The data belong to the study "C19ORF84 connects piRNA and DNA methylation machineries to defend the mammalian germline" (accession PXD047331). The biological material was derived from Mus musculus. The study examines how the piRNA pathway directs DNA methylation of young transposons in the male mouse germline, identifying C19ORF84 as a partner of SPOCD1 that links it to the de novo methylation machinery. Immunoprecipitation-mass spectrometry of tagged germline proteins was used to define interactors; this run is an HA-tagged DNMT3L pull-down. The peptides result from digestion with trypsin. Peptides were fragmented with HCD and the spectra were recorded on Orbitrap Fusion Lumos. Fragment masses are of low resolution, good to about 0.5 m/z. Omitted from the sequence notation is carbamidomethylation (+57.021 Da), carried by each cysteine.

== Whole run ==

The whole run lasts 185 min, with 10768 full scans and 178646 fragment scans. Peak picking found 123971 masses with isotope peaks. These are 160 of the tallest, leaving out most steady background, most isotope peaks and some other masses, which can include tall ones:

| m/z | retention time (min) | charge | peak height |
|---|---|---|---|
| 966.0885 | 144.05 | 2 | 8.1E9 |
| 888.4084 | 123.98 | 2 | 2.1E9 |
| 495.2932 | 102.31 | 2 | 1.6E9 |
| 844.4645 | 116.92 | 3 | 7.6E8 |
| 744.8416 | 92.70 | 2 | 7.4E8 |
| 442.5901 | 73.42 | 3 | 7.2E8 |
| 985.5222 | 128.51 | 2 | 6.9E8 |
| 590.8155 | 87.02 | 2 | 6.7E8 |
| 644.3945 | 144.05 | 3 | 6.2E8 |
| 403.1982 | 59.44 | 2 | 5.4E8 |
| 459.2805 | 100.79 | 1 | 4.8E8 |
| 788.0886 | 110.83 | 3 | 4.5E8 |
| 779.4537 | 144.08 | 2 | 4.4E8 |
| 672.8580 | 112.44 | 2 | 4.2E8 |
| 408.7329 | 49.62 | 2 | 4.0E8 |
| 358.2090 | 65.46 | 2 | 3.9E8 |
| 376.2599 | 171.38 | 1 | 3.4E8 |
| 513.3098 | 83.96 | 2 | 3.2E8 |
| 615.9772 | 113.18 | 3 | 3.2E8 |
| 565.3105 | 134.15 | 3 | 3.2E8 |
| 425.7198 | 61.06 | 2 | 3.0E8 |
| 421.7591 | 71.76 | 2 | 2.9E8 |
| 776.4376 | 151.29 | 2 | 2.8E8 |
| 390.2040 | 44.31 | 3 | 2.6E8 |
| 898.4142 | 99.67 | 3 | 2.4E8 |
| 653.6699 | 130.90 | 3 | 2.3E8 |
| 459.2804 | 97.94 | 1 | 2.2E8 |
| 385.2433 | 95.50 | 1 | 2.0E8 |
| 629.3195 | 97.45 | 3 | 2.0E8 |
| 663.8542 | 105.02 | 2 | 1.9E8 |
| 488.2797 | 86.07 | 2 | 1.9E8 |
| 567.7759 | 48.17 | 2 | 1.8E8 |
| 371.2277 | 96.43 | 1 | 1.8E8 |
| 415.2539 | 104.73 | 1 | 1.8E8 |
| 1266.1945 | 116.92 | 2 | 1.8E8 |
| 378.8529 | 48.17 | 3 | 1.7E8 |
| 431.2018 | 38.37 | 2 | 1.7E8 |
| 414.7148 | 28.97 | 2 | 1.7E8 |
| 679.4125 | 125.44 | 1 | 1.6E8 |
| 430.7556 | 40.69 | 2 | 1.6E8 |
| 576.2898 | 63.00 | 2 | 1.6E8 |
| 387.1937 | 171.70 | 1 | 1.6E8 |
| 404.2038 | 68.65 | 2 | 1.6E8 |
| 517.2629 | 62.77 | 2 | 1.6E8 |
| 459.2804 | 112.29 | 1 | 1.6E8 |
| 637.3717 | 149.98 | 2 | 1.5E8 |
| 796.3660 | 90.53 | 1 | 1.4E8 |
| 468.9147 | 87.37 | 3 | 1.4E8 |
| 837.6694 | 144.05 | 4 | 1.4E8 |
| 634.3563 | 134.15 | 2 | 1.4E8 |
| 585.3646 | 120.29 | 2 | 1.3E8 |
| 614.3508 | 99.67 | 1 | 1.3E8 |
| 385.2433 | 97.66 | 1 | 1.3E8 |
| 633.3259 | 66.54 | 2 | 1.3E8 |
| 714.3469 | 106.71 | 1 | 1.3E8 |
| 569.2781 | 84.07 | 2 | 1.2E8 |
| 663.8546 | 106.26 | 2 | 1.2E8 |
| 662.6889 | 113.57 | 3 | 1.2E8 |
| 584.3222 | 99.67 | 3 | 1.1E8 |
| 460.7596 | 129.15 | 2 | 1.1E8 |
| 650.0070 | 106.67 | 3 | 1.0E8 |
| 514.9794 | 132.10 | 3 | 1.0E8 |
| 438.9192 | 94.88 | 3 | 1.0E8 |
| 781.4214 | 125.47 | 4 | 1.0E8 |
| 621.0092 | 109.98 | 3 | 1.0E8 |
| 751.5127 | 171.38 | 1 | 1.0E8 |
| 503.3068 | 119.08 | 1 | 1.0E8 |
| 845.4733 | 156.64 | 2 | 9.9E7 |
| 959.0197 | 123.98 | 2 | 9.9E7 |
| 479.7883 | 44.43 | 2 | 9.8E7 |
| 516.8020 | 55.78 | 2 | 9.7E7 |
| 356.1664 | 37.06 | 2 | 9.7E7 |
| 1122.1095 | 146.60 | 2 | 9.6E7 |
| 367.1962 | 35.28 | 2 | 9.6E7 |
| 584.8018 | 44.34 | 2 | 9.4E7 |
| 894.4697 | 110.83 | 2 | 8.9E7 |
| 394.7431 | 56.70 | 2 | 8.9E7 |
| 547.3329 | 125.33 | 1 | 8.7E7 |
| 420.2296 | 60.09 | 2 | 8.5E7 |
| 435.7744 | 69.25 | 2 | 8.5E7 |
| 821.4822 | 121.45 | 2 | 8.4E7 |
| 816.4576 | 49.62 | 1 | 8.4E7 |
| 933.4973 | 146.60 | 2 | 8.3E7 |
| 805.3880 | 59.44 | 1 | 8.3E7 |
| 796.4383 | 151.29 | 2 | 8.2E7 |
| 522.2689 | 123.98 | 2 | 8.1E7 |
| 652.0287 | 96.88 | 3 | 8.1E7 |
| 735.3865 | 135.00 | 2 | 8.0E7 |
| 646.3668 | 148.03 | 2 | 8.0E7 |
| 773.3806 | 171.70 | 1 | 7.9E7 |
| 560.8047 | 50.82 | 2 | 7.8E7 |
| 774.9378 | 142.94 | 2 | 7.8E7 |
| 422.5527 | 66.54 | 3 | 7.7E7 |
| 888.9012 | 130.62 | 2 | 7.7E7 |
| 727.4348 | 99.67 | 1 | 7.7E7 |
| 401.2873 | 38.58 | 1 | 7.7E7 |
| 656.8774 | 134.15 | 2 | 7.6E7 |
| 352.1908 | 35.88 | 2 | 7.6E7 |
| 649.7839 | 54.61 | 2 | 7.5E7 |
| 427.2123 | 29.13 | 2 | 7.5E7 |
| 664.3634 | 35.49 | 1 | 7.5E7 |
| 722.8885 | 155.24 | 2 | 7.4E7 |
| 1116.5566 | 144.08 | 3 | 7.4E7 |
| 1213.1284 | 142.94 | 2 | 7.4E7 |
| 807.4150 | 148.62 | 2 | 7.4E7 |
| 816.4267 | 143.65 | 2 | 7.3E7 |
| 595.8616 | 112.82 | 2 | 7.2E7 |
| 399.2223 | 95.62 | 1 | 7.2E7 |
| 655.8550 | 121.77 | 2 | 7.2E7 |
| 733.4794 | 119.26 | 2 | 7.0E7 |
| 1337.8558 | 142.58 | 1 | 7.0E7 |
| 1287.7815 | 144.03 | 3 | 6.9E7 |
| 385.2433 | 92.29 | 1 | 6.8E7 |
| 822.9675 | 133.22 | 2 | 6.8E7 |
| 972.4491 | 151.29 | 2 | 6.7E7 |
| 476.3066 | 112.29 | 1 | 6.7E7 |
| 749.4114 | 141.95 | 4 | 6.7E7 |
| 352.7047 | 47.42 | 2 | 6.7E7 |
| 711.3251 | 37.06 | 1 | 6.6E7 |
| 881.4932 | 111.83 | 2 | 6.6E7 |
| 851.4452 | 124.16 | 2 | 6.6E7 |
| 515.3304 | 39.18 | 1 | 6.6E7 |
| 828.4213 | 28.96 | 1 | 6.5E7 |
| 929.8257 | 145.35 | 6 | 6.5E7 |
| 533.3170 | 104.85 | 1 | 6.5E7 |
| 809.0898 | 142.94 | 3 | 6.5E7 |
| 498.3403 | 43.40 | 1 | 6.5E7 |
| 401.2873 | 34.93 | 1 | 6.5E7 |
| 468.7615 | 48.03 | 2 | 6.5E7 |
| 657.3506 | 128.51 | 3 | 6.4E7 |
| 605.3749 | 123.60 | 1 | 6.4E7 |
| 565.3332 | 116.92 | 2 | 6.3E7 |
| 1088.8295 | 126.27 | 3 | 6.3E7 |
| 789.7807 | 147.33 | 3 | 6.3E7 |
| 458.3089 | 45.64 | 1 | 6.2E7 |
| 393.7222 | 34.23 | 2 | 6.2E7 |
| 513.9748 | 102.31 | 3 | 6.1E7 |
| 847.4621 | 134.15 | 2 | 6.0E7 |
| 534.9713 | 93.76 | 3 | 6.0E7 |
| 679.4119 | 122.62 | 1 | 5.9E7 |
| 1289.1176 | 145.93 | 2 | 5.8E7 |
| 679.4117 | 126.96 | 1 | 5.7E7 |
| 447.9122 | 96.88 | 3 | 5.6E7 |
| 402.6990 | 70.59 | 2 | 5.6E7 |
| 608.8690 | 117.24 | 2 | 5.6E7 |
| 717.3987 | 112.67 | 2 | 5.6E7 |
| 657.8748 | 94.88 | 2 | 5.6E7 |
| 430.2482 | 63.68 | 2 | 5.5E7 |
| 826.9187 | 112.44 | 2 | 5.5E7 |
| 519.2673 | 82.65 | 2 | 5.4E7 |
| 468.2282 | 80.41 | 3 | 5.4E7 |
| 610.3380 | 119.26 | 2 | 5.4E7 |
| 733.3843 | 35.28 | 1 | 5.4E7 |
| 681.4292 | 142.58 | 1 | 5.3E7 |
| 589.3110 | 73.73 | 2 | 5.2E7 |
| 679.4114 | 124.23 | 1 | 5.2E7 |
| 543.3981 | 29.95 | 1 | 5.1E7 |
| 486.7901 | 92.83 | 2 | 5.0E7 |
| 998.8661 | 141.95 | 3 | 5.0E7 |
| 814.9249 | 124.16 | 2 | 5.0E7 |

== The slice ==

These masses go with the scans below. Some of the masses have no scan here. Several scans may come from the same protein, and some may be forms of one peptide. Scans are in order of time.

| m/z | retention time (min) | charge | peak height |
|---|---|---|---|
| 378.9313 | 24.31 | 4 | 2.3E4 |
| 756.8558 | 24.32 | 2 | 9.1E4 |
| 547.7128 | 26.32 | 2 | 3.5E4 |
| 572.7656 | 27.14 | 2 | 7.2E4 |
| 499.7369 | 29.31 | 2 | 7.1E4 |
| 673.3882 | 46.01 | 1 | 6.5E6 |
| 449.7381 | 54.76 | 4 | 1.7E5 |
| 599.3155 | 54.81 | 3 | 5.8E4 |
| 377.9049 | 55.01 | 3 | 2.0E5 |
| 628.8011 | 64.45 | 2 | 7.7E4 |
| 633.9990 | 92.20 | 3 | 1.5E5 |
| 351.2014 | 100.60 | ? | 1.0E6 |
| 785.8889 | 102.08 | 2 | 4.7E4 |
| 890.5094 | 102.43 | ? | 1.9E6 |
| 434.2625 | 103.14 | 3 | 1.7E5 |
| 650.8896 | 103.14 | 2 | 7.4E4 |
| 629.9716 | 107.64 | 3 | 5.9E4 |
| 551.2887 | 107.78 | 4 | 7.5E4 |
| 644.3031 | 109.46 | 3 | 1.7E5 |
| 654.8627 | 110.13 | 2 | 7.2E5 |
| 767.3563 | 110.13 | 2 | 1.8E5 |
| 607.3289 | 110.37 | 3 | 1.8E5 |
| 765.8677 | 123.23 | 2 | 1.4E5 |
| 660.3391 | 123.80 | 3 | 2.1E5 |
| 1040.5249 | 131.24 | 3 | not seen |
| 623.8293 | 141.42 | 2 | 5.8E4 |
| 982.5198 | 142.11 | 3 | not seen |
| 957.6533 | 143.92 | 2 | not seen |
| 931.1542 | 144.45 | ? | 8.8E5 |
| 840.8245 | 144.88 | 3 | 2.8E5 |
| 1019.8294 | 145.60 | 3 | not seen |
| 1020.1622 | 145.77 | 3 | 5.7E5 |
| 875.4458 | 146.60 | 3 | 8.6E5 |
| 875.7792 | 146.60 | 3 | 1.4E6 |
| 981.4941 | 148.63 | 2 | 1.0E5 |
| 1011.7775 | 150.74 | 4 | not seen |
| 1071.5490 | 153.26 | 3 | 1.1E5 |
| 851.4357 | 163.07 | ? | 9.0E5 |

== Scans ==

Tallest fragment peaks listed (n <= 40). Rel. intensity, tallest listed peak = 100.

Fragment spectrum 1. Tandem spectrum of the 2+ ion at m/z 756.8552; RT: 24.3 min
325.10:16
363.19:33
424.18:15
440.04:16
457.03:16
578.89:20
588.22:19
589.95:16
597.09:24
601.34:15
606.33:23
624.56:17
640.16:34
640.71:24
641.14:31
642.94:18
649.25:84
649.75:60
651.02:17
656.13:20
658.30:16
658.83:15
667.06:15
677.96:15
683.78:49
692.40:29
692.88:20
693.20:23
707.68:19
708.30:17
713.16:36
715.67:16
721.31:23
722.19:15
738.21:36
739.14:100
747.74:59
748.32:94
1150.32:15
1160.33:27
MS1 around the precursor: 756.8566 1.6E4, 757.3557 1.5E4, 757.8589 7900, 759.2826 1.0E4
Candidates, best first:
* SKHSNSEHKDSEK, 0.99
Peak annotations:
- a3, 325.10
- y3, 363.19
- b4, 440.04
- y5-H2O, 588.22
- y5, 606.33
- y11 2+, 649.25
- b12 2+, 683.78
- y12 2+, 713.16
- parent-H2O 2+, 747.74
- b10, 1150.32
- y10, 1160.33

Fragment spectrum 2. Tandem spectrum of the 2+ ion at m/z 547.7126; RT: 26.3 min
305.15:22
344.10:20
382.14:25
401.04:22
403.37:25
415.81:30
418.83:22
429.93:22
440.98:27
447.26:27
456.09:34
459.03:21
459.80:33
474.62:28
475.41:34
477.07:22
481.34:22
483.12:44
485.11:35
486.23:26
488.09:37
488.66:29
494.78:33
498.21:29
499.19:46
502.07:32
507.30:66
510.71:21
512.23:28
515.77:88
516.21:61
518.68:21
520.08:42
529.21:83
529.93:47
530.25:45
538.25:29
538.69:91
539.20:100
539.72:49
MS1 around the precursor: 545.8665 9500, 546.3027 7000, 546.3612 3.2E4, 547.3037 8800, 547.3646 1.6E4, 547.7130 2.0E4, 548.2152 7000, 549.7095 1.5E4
Candidates, best first:
* CQNHTCM[+15.9949]K, 0.90
Peak annotations:
- parent-H2O 2+, 538.69

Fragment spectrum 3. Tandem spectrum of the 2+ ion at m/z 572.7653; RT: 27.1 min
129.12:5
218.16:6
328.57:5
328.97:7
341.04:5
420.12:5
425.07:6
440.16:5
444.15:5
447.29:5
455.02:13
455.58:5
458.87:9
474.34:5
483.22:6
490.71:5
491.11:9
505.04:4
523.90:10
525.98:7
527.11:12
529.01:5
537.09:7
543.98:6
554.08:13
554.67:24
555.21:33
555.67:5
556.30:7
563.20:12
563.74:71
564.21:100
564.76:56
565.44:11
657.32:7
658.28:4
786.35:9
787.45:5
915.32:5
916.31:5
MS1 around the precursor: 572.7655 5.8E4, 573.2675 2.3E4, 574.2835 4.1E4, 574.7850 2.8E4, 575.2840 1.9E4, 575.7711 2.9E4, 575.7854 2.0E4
Candidates, best first:
* QTEESSHQAK, 0.95
Peak annotations:
- y1-H2O, 129.12
- y2, 218.16
- b3-H2O, 341.04
- y4, 483.22
- parent-H2O 2+, 564.21
- y6, 657.32
- y7, 786.35
- y7 isotope, 787.45
- y8, 915.32

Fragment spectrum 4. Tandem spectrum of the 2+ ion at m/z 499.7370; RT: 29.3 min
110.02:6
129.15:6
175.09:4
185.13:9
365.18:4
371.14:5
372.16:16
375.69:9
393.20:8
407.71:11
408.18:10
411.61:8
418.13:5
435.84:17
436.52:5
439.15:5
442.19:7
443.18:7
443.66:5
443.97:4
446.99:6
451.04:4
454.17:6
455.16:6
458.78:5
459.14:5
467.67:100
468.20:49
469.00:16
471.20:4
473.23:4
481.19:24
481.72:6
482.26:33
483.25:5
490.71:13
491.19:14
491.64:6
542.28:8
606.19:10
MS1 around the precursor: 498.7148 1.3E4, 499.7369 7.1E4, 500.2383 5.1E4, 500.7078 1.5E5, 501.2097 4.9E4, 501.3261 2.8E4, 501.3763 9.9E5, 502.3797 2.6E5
Candidates, best first:
* IAAHHM[+15.9949]M[+15.9949]R, 0.99
Peak annotations:
- imm H, 110.02
- y1, 175.09
- b2, 185.13
- a4, 365.18
- y5 2+, 372.16
- b4, 393.20
- y6 2+, 407.71
- y7 2+, 443.18
- parent-H2O 2+, 490.71
- y4, 606.19

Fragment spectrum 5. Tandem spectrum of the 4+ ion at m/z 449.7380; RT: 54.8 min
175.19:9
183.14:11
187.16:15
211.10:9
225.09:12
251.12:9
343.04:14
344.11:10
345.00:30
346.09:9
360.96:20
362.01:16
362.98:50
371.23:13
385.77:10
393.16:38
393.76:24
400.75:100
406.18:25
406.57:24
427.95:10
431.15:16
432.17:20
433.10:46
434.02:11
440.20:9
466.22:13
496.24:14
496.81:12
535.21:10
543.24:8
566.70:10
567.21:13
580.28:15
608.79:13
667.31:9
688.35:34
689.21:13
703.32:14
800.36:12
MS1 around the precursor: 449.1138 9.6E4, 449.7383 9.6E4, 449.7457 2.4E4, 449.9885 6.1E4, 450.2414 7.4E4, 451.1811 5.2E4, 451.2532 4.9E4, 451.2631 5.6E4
Candidates, best first:
* SHIGANPQNQGHALPVR, 0.90
Peak annotations:
- y1, 175.19
- b2, 225.09
- y3, 371.23
- b5, 466.22
- y9 2+, 496.24
- b6, 580.28
- y11 2+, 608.79

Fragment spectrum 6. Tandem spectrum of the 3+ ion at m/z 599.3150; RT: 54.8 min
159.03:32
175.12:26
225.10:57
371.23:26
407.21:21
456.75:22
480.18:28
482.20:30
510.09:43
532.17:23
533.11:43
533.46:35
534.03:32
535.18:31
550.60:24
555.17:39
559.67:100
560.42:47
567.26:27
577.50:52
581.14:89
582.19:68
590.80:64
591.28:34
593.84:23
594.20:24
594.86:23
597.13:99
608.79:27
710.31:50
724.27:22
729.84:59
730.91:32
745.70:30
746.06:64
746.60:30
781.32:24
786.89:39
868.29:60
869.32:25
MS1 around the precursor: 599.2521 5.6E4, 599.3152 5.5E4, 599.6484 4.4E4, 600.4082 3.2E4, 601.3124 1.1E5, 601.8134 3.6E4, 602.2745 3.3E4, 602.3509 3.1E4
The same neutral mass as scan 5, at another charge and at about the same time. Recurring here: scan 5's b2, y1, y3 and y11 2+.
Candidates, best first:
* SHIGANPQNQGHALPVR, 0.90
Peak annotations:
- y1, 175.12
- b2, 225.10
- y3, 371.23
- y5, 555.17
- y11 2+, 608.79
- y14 2+, 729.84
- y15 2+, 786.89

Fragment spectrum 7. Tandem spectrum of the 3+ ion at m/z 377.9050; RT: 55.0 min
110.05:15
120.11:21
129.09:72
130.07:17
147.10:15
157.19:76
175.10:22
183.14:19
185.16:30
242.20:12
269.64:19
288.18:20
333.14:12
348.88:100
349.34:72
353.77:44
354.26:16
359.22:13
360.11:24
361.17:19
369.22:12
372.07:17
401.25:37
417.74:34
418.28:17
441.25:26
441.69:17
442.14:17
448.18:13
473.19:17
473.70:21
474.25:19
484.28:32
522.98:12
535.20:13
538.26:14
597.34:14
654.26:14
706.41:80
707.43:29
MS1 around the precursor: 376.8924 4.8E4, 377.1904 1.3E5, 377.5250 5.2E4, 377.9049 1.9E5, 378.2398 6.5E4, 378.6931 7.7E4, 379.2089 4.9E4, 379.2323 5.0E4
Candidates, best first:
* SPLKPAHLLR, 0.99
Peak annotations:
- imm H, 110.05
- y1-H2O or a2, 157.19
- y1, 175.10
- b2, 185.16
- y4 2+, 269.64
- y2, 288.18
- y9 3+, 348.88
- y6 2+, 353.77
- parent-H2O 3+, 372.07
- y3, 401.25
- y7 2+, 417.74
- y8 2+, 474.25
- y9 2+, 522.98
- y4, 538.26
- y6, 706.41
- y6 isotope, 707.43

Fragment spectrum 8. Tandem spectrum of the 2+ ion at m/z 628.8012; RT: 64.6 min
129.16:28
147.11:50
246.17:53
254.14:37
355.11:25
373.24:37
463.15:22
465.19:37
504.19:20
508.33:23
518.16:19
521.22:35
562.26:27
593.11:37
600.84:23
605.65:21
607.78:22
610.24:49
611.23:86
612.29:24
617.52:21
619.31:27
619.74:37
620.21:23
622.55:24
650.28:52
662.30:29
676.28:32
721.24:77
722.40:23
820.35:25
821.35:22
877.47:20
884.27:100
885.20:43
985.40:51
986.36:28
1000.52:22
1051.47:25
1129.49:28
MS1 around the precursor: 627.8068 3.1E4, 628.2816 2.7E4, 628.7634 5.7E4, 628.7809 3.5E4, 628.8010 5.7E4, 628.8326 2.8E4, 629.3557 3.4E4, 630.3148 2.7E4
Candidates, best first:
* ASLTYAEAQM[+15.9949]R, 0.99
Peak annotations:
- b3-H2O, 254.14
- b4-H2O, 355.11
- b4, 373.24
- y4-NH3, 504.19
- b5-H2O, 518.16
- y4, 521.22
- y10 2+, 593.11
- parent-H2O 2+, 619.74
- y5, 650.28
- y6, 721.24
- y6 isotope, 722.40
- y7, 884.27
- y7 isotope, 885.20
- y8, 985.40
- y8 isotope, 986.36

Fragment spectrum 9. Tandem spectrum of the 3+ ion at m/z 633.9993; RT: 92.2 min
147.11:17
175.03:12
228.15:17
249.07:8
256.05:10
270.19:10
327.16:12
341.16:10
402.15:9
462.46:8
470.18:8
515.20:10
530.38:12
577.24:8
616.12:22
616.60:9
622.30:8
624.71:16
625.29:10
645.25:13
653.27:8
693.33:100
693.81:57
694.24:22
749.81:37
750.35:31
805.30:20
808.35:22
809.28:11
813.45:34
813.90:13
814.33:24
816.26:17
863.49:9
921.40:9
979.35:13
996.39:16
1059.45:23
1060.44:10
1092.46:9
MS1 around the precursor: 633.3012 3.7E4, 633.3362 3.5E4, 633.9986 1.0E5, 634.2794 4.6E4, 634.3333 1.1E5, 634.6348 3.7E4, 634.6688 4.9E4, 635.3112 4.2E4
Candidates, best first:
* SSVQLPTKPLNSAEWDK, 0.99
Peak annotations:
- y1, 147.11
- b2, 175.03
- b3-H2O, 256.05
- b4, 402.15
- b9 2+, 470.18
- b5, 515.20
- y9 2+, 530.38
- y4, 577.24
- y11 2+, 645.25
- y12 2+, 693.33
- y13 2+, 749.81
- y14 2+, 813.90
- y15 2+, 863.49
- y9, 1059.45
- y9 isotope, 1060.44

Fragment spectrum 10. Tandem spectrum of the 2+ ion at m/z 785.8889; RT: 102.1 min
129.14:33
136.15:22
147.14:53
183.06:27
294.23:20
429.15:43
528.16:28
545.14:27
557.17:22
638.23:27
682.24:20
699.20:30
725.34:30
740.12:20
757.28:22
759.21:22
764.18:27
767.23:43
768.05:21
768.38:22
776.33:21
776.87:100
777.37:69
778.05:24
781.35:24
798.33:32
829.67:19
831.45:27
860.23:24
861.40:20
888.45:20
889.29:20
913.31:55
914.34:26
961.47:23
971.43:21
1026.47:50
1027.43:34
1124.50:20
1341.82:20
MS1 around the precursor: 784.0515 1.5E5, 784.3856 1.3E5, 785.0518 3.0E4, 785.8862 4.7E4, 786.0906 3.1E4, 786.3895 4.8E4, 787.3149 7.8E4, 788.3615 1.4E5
Candidates, best first:
* QTSEVIDVYEIM[+15.9949]K, 0.99
Peak annotations:
- y1-H2O, 129.14
- imm Y, 136.15
- y1, 147.14
- y2, 294.23
- b4-NH3, 429.15
- b5-NH3, 528.16
- b5, 545.14
- y5-NH3, 682.24
- y5, 699.20
- parent-H2O 2+, 776.87
- y6-NH3, 781.35
- y6, 798.33
- y7, 913.31
- y7 isotope, 914.34
- y8, 1026.47
- y8 isotope, 1027.43

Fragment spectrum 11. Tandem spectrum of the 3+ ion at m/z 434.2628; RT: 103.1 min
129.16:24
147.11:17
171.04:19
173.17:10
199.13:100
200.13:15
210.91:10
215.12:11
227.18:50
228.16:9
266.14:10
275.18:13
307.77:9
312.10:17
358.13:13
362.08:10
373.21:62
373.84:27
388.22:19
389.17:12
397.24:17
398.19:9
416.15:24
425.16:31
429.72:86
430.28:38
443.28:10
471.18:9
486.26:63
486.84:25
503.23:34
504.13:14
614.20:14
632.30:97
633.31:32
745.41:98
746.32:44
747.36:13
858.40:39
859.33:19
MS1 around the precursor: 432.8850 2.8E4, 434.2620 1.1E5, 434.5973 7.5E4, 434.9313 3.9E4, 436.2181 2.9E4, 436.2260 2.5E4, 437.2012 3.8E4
Candidates, best first:
* ESLLLLEDIKK, 0.99
Peak annotations:
- y1, 147.11
- y2, 275.18
- y5-H2O 2+, 307.77
- b3-H2O, 312.10
- y6 2+, 373.21
- y3, 388.22
- b4-H2O, 425.16
- y7 2+, 429.72
- b4, 443.28
- y8 2+, 486.26
- y4, 503.23
- y4 isotope, 504.13
- y5, 632.30
- y5 isotope, 633.31
- y6, 745.41
- y6 isotope, 746.32
- y7, 858.40
- y7 isotope, 859.33

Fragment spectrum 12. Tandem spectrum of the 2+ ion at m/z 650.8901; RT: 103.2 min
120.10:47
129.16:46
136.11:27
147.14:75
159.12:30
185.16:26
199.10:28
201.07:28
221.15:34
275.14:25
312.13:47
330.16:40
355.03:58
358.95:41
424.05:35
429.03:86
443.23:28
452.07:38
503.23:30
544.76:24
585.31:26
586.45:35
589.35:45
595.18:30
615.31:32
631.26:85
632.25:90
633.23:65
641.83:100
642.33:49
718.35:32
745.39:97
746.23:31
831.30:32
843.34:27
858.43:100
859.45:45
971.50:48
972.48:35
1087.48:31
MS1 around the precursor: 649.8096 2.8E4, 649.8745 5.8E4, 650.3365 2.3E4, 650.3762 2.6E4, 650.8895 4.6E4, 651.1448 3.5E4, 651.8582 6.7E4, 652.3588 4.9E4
Same neutral mass as scan 11, in a different charge state and at about the same time. The peaks in common include that scan's b4, y1, y2, y4, y5, y6 and y7.
Candidates, best first:
* ESLLLLEDIKK, 0.99
Peak annotations:
- y1, 147.14
- b2-H2O, 199.10
- y2, 275.14
- b3-H2O, 312.13
- b3, 330.16
- b4, 443.23
- y4, 503.23
- y10 2+, 586.45
- y5, 632.25
- parent-H2O 2+, 641.83
- y6, 745.39
- y6 isotope, 746.23
- y7, 858.43
- y7 isotope, 859.45
- y8, 971.50
- y8 isotope, 972.48

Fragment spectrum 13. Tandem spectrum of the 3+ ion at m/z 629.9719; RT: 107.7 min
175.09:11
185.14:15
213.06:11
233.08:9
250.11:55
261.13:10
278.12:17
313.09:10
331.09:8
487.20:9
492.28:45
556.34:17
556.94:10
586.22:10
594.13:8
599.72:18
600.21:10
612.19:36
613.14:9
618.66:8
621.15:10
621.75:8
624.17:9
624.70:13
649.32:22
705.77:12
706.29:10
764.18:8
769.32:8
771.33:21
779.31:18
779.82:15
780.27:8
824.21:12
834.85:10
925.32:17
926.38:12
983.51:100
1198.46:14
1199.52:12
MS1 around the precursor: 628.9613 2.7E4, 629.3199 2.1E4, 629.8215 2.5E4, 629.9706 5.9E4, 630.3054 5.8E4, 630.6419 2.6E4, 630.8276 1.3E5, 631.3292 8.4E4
Candidates, best first:
* DSQFLVSSVTDDDFGKK, 0.99
Peak annotations:
- a2, 175.09
- b3-H2O, 313.09
- b3, 331.09
- y10 2+, 556.34
- y5, 594.13
- y11 2+, 599.72
- parent-H2O 3+, 624.17
- y12 2+, 649.32
- y13 2+, 706.29
- y14 2+, 779.82
- y7, 824.21
- y8, 925.32
- y8 isotope, 926.38
- y11, 1198.46
- y11 isotope, 1199.52

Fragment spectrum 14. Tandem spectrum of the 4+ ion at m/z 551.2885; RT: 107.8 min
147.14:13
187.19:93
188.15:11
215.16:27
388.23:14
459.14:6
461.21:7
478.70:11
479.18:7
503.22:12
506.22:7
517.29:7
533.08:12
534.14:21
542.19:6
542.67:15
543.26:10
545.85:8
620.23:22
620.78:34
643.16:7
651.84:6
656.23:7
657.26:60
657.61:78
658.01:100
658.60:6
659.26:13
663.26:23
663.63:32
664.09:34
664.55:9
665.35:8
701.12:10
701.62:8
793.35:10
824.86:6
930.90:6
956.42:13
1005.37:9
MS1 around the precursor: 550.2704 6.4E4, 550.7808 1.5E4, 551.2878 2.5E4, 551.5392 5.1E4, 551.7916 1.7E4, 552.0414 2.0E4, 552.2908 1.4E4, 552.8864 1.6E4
Candidates, best first:
* TIEPIHLSPEEYEFLKEK, 0.99
Peak annotations:
- y1, 147.14
- a2, 187.19
- b2, 215.16
- y7 2+, 478.70
- y4, 517.29
- y8 2+, 543.26
- y15 3+, 620.78
- b16 3+, 643.16
- y10 2+, 656.23
- y16 3+, 663.63
- y5, 664.09
- y17 3+, 701.12
- y6, 793.35
- y13 2+, 824.86
- y7, 956.42

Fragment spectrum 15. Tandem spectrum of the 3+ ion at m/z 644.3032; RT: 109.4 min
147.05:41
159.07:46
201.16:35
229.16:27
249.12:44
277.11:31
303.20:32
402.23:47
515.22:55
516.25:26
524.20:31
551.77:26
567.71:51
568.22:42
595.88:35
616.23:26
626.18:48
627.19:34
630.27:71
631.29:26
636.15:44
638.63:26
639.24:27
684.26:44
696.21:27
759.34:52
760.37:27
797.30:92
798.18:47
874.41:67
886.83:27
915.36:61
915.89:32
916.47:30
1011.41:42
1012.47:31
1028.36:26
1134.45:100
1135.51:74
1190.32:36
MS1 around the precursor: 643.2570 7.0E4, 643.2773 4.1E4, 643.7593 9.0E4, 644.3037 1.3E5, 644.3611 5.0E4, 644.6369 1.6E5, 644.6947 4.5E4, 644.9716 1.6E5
Candidates, best first:
* TGDSWHIPYDEDLVQR, 0.99
Peak annotations:
- y2, 303.20
- y3, 402.23
- y4, 515.22
- y12 3+, 524.20
- y9 2+, 567.71
- y5, 630.27
- y5 isotope, 631.29
- parent-H2O 3+, 638.63
- b6, 684.26
- y6, 759.34
- y6 isotope, 760.37
- b7, 797.30
- b7 isotope, 798.18
- y7, 874.41
- y14 2+, 886.83
- y15 2+, 915.36
- y9, 1134.45
- y9 isotope, 1135.51

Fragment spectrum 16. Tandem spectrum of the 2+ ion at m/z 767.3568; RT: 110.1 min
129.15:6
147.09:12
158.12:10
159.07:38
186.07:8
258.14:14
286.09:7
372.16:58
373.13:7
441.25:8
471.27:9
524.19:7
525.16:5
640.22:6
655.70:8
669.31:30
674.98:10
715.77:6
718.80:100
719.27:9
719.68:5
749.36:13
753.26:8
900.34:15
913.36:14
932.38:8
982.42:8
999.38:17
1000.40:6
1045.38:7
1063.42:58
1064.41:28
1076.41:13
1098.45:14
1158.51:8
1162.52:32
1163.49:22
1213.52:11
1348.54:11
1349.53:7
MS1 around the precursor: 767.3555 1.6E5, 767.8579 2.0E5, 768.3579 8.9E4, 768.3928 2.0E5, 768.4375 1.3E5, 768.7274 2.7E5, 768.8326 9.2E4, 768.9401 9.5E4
Candidates, best first:
* NAWVYM[+15.9949]LDNYTK, 0.99
Peak annotations:
- y1-H2O, 129.15
- y1, 147.09
- a2, 158.12
- imm W, 159.07
- b2, 186.07
- b3, 372.16
- b3 isotope, 373.13
- b4, 471.27
- y5, 640.22
- y10 2+, 674.98
- y6, 753.26
- y7, 900.34
- y8-H2O, 1045.38
- y8, 1063.42
- y8 isotope, 1064.41
- y9, 1162.52
- y9 isotope, 1163.49
- y10, 1348.54
- y10 isotope, 1349.53

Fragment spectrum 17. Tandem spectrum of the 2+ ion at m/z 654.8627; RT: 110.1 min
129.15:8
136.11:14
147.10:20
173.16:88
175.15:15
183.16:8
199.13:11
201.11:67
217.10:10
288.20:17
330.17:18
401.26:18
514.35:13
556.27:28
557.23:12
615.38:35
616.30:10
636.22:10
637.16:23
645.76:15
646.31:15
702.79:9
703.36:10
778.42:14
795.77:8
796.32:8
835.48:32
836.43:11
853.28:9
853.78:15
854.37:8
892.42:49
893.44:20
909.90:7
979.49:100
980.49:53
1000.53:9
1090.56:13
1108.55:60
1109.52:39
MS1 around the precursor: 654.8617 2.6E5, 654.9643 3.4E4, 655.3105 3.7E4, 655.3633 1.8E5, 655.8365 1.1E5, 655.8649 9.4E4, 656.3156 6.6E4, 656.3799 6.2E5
Candidates, best first:
* SLESGGYTLLIR, 0.99
Peak annotations:
- imm Y, 136.11
- a2, 173.16
- y1, 175.15
- b2-H2O, 183.16
- b2, 201.11
- y2, 288.20
- b3, 330.17
- y3, 401.26
- y4, 514.35
- y5, 615.38
- y5 isotope, 616.30
- parent-H2O 2+, 645.76
- y6, 778.42
- y7, 835.48
- y7 isotope, 836.43
- y8, 892.42
- y8 isotope, 893.44
- y9, 979.49
- y9 isotope, 980.49
- y10-H2O, 1090.56
- y10, 1108.55
- y10 isotope, 1109.52

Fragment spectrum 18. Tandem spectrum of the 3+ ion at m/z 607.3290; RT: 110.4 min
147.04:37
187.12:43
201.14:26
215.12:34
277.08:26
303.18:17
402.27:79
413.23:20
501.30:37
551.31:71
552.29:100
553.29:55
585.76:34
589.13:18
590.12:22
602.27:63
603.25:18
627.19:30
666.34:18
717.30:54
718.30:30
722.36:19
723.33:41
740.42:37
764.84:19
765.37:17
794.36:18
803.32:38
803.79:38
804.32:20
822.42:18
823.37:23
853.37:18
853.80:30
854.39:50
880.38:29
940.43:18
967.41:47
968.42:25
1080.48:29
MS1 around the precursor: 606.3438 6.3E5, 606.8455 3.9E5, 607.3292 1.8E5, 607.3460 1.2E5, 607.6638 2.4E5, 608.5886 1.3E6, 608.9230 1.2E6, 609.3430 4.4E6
Candidates, best first:
* LTFQHILSYDTVVQR, 0.99
Peak annotations:
- a2, 187.12
- b2, 215.12
- y2, 303.18
- y3, 402.27
- y4, 501.30
- b9 2+, 552.29
- y5, 602.27
- y5 isotope, 603.25
- b5, 627.19
- y11 2+, 666.34
- y6, 717.30
- y6 isotope, 718.30
- b6-H2O, 722.36
- b6-NH3, 723.33
- b6, 740.42
- y13-H2O 2+, 794.36
- y13 2+, 803.79
- b14 2+, 823.37
- b7, 853.37
- y14 2+, 854.39
- y7, 880.38
- b8, 940.43
- y8, 967.41
- y8 isotope, 968.42
- y9, 1080.48

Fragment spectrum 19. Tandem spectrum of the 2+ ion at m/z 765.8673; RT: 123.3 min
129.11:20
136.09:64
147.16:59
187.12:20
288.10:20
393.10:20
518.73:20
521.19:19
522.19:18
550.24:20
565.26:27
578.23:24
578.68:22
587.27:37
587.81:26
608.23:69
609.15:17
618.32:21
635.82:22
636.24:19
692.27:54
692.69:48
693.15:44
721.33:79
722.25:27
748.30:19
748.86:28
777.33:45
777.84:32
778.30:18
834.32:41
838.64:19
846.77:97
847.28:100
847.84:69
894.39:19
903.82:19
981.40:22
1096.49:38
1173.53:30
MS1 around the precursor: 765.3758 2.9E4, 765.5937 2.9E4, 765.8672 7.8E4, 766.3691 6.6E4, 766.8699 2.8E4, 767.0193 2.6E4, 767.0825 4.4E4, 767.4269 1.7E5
Candidates, best first:
* ASFEDFIISQM[+15.9949]AR, 0.99
Peak annotations:
- b3-H2O, 288.10
- y3, 393.10
- y4, 521.19
- b5, 550.24
- y5, 608.23
- y5 isotope, 609.15
- y6, 721.33
- y6 isotope, 722.25
- y7, 834.32
- y8, 981.40
- y9, 1096.49

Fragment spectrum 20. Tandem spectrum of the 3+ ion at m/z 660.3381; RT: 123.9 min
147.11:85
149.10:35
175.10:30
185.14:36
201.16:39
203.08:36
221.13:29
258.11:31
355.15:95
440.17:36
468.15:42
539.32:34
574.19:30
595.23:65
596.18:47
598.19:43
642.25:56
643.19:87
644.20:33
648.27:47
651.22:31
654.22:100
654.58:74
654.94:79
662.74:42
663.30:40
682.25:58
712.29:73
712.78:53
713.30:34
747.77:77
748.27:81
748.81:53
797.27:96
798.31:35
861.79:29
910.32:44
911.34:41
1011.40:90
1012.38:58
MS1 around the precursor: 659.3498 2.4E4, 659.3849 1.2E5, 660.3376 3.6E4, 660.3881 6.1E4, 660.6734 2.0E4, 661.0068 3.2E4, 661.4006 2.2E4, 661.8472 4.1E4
Candidates, best first:
* QENLAVEALTLDSPWHR, 0.99
Peak annotations:
- y1, 175.10
- b2, 258.11
- y15 3+, 574.19
- y4, 595.23
- y10 2+, 598.19
- parent-H2O 3+, 654.58
- y11 2+, 662.74
- y5, 682.25
- y12 2+, 712.29
- y13 2+, 748.27
- y6, 797.27
- y6 isotope, 798.31
- y15 2+, 861.79
- y7, 910.32
- y8, 1011.40
- y8 isotope, 1012.38

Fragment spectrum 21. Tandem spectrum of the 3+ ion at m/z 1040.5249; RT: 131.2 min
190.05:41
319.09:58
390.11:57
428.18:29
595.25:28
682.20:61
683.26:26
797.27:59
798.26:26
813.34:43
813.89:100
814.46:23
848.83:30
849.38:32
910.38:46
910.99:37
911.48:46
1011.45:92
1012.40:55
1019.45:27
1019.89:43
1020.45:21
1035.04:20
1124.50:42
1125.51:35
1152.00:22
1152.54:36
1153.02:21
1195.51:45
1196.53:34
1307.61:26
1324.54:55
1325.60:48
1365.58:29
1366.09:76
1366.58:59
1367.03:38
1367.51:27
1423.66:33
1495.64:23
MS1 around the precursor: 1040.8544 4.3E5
Compared with scan 20, this peptide measures about 1140.56 Da heavier. Shared peaks include that scan's y4, y5, y6, y7 and y8.
Candidates, best first:
* [+42.0106]-M[+15.9949]EAPTTQPVKQENLAVEALTLDSPWHR, 0.99
Peak annotations:
- b1, 190.05
- b2, 319.09
- b3, 390.11
- y4, 595.25
- y5, 682.20
- y5 isotope, 683.26
- y6, 797.27
- y6 isotope, 798.26
- b14 2+, 813.89
- b15 2+, 849.38
- y7, 910.38
- y24 3+, 910.99
- y8, 1011.45
- y8 isotope, 1012.40
- y9, 1124.50
- y9 isotope, 1125.51
- y20 2+, 1152.54
- y10, 1195.51
- y10 isotope, 1196.53
- y11-NH3, 1307.61
- y11, 1324.54
- y11 isotope, 1325.60
- y24 2+, 1366.09
- y12, 1423.66
- b13-NH3, 1495.64

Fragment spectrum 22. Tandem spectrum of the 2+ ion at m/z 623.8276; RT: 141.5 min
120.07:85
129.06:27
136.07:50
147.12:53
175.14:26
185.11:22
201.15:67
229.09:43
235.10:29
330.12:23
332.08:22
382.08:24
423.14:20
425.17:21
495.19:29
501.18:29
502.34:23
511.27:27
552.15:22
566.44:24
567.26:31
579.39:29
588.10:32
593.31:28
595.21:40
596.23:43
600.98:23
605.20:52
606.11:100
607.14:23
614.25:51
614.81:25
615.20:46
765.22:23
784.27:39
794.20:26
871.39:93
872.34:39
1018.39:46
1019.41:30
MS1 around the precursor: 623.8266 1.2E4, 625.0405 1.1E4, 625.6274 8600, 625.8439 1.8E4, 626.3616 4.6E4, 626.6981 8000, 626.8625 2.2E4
Candidates, best first:
* DLFSGIIYYR, 0.99
Peak annotations:
- imm F, 120.07
- imm Y, 136.07
- y1, 175.14
- a2, 201.15
- b2, 229.09
- y3, 501.18
- y9 2+, 566.44
- y4-H2O, 596.23
- y4, 614.25
- parent-H2O 2+, 614.81
- y6, 784.27
- y7, 871.39
- y7 isotope, 872.34
- y8, 1018.39
- y8 isotope, 1019.41

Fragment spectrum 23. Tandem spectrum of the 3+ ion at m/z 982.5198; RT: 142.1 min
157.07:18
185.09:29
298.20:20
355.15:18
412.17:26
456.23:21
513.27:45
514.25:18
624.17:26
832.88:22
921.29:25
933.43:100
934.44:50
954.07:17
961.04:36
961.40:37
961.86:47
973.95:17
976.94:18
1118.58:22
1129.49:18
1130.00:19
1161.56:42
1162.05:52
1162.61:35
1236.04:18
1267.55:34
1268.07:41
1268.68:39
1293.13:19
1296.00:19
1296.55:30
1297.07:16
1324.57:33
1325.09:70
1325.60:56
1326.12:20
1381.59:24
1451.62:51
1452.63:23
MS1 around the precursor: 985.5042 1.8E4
Candidates, best first:
* SPLGGPDPAELLLM[+15.9949]GSYLGKPGPPEPALR, 0.90
Peak annotations:
- a2 or y1-H2O, 157.07
- b2, 185.09
- b3, 298.20
- b4, 355.15
- b5, 412.17
- y4, 456.23
- b7, 624.17
- b10 or y27 3+, 921.29
- y9, 933.43
- y9 isotope, 934.44
- y11, 1118.58
- b12-H2O, 1129.49
- y22 2+, 1162.05
- y24 2+, 1268.07
- y25 2+, 1296.55
- y26 2+, 1325.09
- y27 2+, 1381.59

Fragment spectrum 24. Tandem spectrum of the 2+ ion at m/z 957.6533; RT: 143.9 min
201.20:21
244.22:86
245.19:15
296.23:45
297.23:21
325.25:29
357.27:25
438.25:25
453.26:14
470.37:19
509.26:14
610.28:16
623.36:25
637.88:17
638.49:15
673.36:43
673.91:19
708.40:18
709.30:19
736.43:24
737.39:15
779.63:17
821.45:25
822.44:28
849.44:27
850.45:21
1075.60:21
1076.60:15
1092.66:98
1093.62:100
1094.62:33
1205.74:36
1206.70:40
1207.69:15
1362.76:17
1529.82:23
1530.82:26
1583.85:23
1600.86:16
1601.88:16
Candidates, best first:
* RNILILQLLLLLLPLR, 0.90
Peak annotations:
- b5, 610.28
- b12 2+ or y12 2+, 709.30
- y14 2+, 822.44
- b13, 1529.82

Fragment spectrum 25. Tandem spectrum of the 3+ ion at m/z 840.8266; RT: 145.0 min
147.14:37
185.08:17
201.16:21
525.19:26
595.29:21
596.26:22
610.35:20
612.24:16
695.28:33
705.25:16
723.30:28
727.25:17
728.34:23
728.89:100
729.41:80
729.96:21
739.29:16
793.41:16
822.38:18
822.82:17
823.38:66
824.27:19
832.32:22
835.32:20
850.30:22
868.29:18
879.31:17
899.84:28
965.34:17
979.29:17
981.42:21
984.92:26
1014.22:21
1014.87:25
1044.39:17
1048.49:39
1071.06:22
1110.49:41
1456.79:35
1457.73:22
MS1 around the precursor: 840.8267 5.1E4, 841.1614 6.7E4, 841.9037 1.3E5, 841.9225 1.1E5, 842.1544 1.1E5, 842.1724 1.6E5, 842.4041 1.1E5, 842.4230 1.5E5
Candidates, best first:
* EVAGPVGLVLEPPTLPLHQALTLR, 0.90
Peak annotations:
- a2, 201.16
- a6 or y9 2+, 525.19
- b7, 610.35
- a8, 695.28
- b8-H2O, 705.25
- b8, 723.30
- y13 2+, 728.89
- y14 2+, 793.41
- b9, 822.38
- y15 2+, 850.30
- y16 2+, 899.84
- y18 2+, 984.92
- y9, 1048.49
- y13, 1456.79
- y13 isotope, 1457.73

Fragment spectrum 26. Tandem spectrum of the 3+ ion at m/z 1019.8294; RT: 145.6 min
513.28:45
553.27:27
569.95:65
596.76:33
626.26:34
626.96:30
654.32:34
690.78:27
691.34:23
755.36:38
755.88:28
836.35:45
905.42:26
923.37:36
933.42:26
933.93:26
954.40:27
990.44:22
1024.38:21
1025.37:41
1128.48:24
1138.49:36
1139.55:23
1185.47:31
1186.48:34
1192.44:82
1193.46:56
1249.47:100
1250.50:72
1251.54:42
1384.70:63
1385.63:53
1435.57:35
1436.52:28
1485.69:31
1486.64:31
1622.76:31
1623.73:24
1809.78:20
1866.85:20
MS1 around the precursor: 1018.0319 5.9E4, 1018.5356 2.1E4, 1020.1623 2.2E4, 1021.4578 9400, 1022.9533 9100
Candidates, best first:
* RPQSGEEAVALLEELWGPATSPDGSSAM[+15.9949]R, 0.90
Peak annotations:
- b10 2+, 513.28
- b11 2+, 569.95
- y12 2+, 596.76
- b12 2+, 626.26
- b13 2+, 690.78
- b14 2+, 755.36
- y8, 836.35
- b16 2+, 905.42
- y9, 923.37
- b17 2+, 933.42
- b9, 954.40
- y10, 1024.38
- b10, 1025.37
- y22-H2O 2+, 1128.48
- b11, 1138.49
- b11 isotope, 1139.55
- y12, 1192.44
- y12 isotope, 1193.46
- y13, 1249.47
- y13 isotope, 1250.50
- y14, 1435.57
- y14 isotope, 1436.52
- b15, 1622.76
- b15 isotope, 1623.73

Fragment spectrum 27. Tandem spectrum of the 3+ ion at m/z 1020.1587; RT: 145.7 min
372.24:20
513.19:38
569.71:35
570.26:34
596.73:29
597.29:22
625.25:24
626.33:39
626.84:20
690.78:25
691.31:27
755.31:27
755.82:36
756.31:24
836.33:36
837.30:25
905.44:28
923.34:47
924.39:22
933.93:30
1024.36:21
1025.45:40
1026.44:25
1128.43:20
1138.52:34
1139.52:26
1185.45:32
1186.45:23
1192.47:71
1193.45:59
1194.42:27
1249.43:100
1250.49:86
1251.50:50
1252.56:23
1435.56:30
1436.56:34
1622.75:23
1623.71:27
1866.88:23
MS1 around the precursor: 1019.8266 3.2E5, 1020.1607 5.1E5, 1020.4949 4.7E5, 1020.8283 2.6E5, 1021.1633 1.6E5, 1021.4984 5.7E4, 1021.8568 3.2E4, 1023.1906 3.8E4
Candidates, best first:
* RPQSGEEAVALLEELWGPATSPDGSSAM[+15.9949]R as its M+1 isotope, 0.80
Peak annotations:
- b10 2+ or y10 2+, 513.19
- b11 2+, 569.71
- y12 2+, 596.73
- y13 2+, 625.25
- b12 2+, 626.33
- b13 2+, 691.31
- b14 2+, 755.82
- y8, 836.33
- b16 2+, 905.44
- y9, 923.34
- y9 isotope, 924.39
- b17 2+, 933.93
- y10, 1024.36
- b10, 1025.45
- b10 isotope, 1026.44
- y22-H2O 2+, 1128.43
- b11, 1138.52
- b11 isotope, 1139.52
- y12, 1192.47
- y12 isotope, 1193.45
- y13, 1249.43
- y13 isotope, 1250.49
- y14, 1435.56
- y14 isotope, 1436.56
- b15, 1622.75
- b15 isotope, 1623.71

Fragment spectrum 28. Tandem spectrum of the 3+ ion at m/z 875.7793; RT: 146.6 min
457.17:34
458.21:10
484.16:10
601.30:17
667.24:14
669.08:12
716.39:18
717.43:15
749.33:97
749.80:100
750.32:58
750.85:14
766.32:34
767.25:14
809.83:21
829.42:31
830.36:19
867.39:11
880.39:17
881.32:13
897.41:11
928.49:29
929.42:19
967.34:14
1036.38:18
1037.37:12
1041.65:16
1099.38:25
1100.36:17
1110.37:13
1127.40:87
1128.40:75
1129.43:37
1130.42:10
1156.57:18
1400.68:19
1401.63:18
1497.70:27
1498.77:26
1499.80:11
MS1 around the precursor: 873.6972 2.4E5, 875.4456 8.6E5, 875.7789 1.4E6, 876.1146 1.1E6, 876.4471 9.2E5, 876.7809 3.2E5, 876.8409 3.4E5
Candidates, best first:
* RFESFVNSCPPFDIVIDGLNVAK as its M+1 isotope, 0.99
Peak annotations:
- b8 2+, 484.16
- y6, 601.30
- b5, 667.24
- y7, 716.39
- y14 2+, 749.80
- b6, 766.32
- b6 isotope, 767.25
- y8, 829.42
- y8 isotope, 830.36
- b7, 880.39
- y9, 928.49
- y9 isotope, 929.42
- b8, 967.34
- y10, 1041.65
- b9-NH3, 1110.37
- b9, 1127.40
- b9 isotope, 1128.40
- y11, 1156.57
- y13, 1400.68
- y13 isotope, 1401.63
- y14, 1497.70
- y14 isotope, 1498.77

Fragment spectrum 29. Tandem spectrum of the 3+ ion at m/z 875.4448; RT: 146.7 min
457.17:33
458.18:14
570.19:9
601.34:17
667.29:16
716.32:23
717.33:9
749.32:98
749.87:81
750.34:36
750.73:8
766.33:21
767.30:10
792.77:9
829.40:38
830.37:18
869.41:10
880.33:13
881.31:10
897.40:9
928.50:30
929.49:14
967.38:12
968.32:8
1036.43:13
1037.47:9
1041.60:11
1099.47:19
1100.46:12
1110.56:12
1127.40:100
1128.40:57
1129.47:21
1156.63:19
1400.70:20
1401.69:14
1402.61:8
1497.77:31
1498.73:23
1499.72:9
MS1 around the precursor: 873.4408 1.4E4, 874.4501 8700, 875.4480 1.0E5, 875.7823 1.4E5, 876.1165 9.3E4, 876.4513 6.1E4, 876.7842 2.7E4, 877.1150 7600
Candidates, best first:
* RFESFVNSCPPFDIVIDGLNVAK, 0.99
Peak annotations:
- y6, 601.34
- b5, 667.29
- y7, 716.32
- y7 isotope, 717.33
- y14 2+, 749.32
- b6, 766.33
- b6 isotope, 767.30
- b13 2+, 792.77
- y8, 829.40
- y8 isotope, 830.37
- parent-H2O 3+, 869.41
- b7, 880.33
- y9, 928.50
- y9 isotope, 929.49
- b8, 967.38
- b8 isotope, 968.32
- y10, 1041.60
- a9, 1099.47
- b9, 1127.40
- b9 isotope, 1128.40
- y11, 1156.63
- y13, 1400.70
- y13 isotope, 1401.69
- y14, 1497.77
- y14 isotope, 1498.73

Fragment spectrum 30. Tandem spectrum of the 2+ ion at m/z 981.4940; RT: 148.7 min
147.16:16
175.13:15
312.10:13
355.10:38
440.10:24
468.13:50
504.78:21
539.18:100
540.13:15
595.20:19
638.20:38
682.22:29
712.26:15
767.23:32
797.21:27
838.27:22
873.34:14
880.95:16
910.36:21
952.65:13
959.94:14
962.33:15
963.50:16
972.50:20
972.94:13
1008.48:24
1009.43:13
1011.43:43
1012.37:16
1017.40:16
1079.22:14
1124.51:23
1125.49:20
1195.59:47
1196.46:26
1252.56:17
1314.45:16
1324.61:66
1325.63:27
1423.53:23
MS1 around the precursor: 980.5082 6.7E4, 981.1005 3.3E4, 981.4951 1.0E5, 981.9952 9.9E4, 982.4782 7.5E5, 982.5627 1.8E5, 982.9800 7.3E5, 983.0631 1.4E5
Compared with scan 20, the neutral mass is about 17.02 Da lighter. Recurring here: that scan's y1, y4, y5, y6, y7, y8 and y12 2+.
Candidates, best first:
* [-17.0265]-QENLAVEALTLDSPWHR, 0.99
Peak annotations:
- y1, 175.13
- y2, 312.10
- b3, 355.10
- a4, 440.10
- b4, 468.13
- b5, 539.18
- b5 isotope, 540.13
- y4, 595.20
- b6, 638.20
- y5, 682.22
- y12 2+, 712.26
- b7, 767.23
- y6, 797.21
- b8, 838.27
- y7, 910.36
- parent-H2O 2+, 972.50
- y8, 1011.43
- y8 isotope, 1012.37
- y9, 1124.51
- y9 isotope, 1125.49
- y10, 1195.59
- y10 isotope, 1196.46
- a12, 1252.56
- y11, 1324.61
- y11 isotope, 1325.63
- y12, 1423.53

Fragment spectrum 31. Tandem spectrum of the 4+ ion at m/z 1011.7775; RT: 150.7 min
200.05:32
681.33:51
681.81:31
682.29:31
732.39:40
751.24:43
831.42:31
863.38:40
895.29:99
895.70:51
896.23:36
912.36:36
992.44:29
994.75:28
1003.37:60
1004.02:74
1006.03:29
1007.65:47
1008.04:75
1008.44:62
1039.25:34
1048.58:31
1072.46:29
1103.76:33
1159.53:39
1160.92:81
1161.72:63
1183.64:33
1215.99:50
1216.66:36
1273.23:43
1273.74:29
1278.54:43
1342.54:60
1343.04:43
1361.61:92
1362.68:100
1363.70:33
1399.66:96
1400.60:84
Candidates, best first:
* NLGDVGEKETETEVLLLEHDVPHQPFSQAVLSFLPR, 0.90
Peak annotations:
- a2, 200.05
- y12 2+, 681.33
- y6, 732.39
- b14 2+, 751.24
- y7, 831.42
- b24 3+, 895.29
- y20 2+, 1159.53
- b21 2+, 1160.92
- y21 2+ or y32 3+, 1215.99
- b12, 1273.74
- b23 2+, 1278.54
- b24 2+, 1342.54
- y12, 1361.61

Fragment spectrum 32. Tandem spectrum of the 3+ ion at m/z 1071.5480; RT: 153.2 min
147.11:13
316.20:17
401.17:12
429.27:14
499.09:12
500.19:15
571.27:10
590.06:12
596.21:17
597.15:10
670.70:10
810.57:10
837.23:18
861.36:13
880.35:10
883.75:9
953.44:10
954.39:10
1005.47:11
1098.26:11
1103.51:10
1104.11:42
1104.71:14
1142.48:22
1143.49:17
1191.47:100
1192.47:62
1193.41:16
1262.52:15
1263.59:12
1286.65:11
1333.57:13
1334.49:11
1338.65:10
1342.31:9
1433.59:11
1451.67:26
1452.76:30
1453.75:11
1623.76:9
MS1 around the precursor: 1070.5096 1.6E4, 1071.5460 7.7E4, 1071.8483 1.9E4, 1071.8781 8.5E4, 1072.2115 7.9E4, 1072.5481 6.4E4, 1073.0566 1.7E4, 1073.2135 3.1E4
Candidates, best first:
* QEPGSPPPAPLAPVLPAFLAAPGTVSCPECGK, 0.90
Peak annotations:
- y1, 147.11
- b5, 499.09
- y5, 590.06
- b6, 596.21
- b17 2+, 810.57
- y7, 837.23
- b9, 861.36
- b18 2+, 883.75
- b12, 1142.48
- b12 isotope, 1143.49
- y11, 1191.47
- y11 isotope, 1192.47
- y12, 1262.52
- y12 isotope, 1263.59
- y13, 1333.57
- y13 isotope, 1334.49
- b14, 1338.65
- b15, 1451.67

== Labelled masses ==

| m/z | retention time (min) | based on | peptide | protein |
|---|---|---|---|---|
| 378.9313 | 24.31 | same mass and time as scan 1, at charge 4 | SKHSNSEHKDSEK | Top1 |
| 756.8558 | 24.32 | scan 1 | SKHSNSEHKDSEK | Top1 |
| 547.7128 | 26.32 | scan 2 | CQNHTCM[+15.9949]K | Nfxl1 |
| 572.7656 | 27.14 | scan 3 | QTEESSHQAK | Lsp1 |
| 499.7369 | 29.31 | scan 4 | IAAHHM[+15.9949]M[+15.9949]R | Cnot1 |
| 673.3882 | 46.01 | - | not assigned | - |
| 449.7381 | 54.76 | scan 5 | SHIGANPQNQGHALPVR | Prorp |
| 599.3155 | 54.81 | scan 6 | SHIGANPQNQGHALPVR | Prorp |
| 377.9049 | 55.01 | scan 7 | SPLKPAHLLR | Zfp444 |
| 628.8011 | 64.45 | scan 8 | ASLTYAEAQM[+15.9949]R | Dis3 |
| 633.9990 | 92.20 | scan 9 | SSVQLPTKPLNSAEWDK | Prorp |
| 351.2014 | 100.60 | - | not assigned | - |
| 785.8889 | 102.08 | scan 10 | QTSEVIDVYEIM[+15.9949]K | Prorp |
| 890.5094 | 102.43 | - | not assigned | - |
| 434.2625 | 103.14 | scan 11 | ESLLLLEDIKK | Prorp |
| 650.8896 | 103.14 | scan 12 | ESLLLLEDIKK | Prorp |
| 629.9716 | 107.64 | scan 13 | DSQFLVSSVTDDDFGKK | Nfxl1 |
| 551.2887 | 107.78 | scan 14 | TIEPIHLSPEEYEFLKEK | Prorp |
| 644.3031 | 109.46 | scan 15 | TGDSWHIPYDEDLVQR | Prorp |
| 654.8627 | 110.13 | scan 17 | SLESGGYTLLIR | Prorp |
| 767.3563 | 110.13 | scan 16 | NAWVYM[+15.9949]LDNYTK | Msmo1 |
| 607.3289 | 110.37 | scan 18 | LTFQHILSYDTVVQR | Prorp |
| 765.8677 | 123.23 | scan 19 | ASFEDFIISQM[+15.9949]AR | Prorp |
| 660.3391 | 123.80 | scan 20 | QENLAVEALTLDSPWHR | Zfp444 |
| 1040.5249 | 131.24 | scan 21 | [+42.0106]-M[+15.9949]EAPTTQPVKQENLAVEALTLDSPWHR | Zfp444 |
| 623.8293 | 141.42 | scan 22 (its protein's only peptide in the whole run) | DLFSGIIYYR | Frem1 (rests on one peptide) |
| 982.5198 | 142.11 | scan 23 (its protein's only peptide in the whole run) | SPLGGPDPAELLLM[+15.9949]GSYLGKPGPPEPALR | Pom121 (rests on one peptide) |
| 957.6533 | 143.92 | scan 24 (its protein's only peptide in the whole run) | RNILILQLLLLLLPLR | DUF4709 domain-containing protein (Q9D5T8) (rests on one peptide) |
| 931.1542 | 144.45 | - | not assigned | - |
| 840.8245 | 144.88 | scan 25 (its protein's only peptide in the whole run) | EVAGPVGLVLEPPTLPLHQALTLR | Pik3r2 (rests on one peptide) |
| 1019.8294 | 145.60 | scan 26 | RPQSGEEAVALLEELWGPATSPDGSSAM[+15.9949]R | Zfp444 |
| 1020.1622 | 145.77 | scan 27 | RPQSGEEAVALLEELWGPATSPDGSSAM[+15.9949]R as its M+1 isotope (uncertain) | Zfp444, if the peptide is right |
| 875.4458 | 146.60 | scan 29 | RFESFVNSCPPFDIVIDGLNVAK | Prorp |
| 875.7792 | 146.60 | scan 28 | RFESFVNSCPPFDIVIDGLNVAK as its M+1 isotope | Prorp |
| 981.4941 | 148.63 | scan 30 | [-17.0265]-QENLAVEALTLDSPWHR | Zfp444 |
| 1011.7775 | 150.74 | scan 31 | NLGDVGEKETETEVLLLEHDVPHQPFSQAVLSFLPR | Dis3 |
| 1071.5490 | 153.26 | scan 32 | QEPGSPPPAPLAPVLPAFLAAPGTVSCPECGK | Zfp444 |
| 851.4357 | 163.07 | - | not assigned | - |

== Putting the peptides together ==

- Scans 2 and 13: 2 peptides of Nuclear transcription factor, X-box binding-like 1 (Nfxl1, E9Q8I7). These scans cover residues 201-217 and 677-684 of its 918 residues.
- Scans 5, 6, 9, 10, 11, 12, 14, 15, 17, 18, 19, 28 and 29: 10 peptides of Mitochondrial ribonuclease P catalytic subunit (Prorp, Q8JZY4). These scans cover residues 93-126, 135-147, 187-199, 204-215, 225-235, 351-368, 390-412 and 534-564 of its 584 residues.
- Scans 7, 20, 21, 26, 30 and 32: 5 peptides of Zinc finger protein 444 (Zfp444, Q3TDV8). These scans cover residues 1-27, 89-117 and 162-203 of its 331 residues. Scan 27 may belong here too.
- Scans 8 and 31: 2 peptides of Exosome complex exonuclease RRP44 (Dis3, Q9CSH3). These scans cover residues 419-454 and 586-596 of its 958 residues.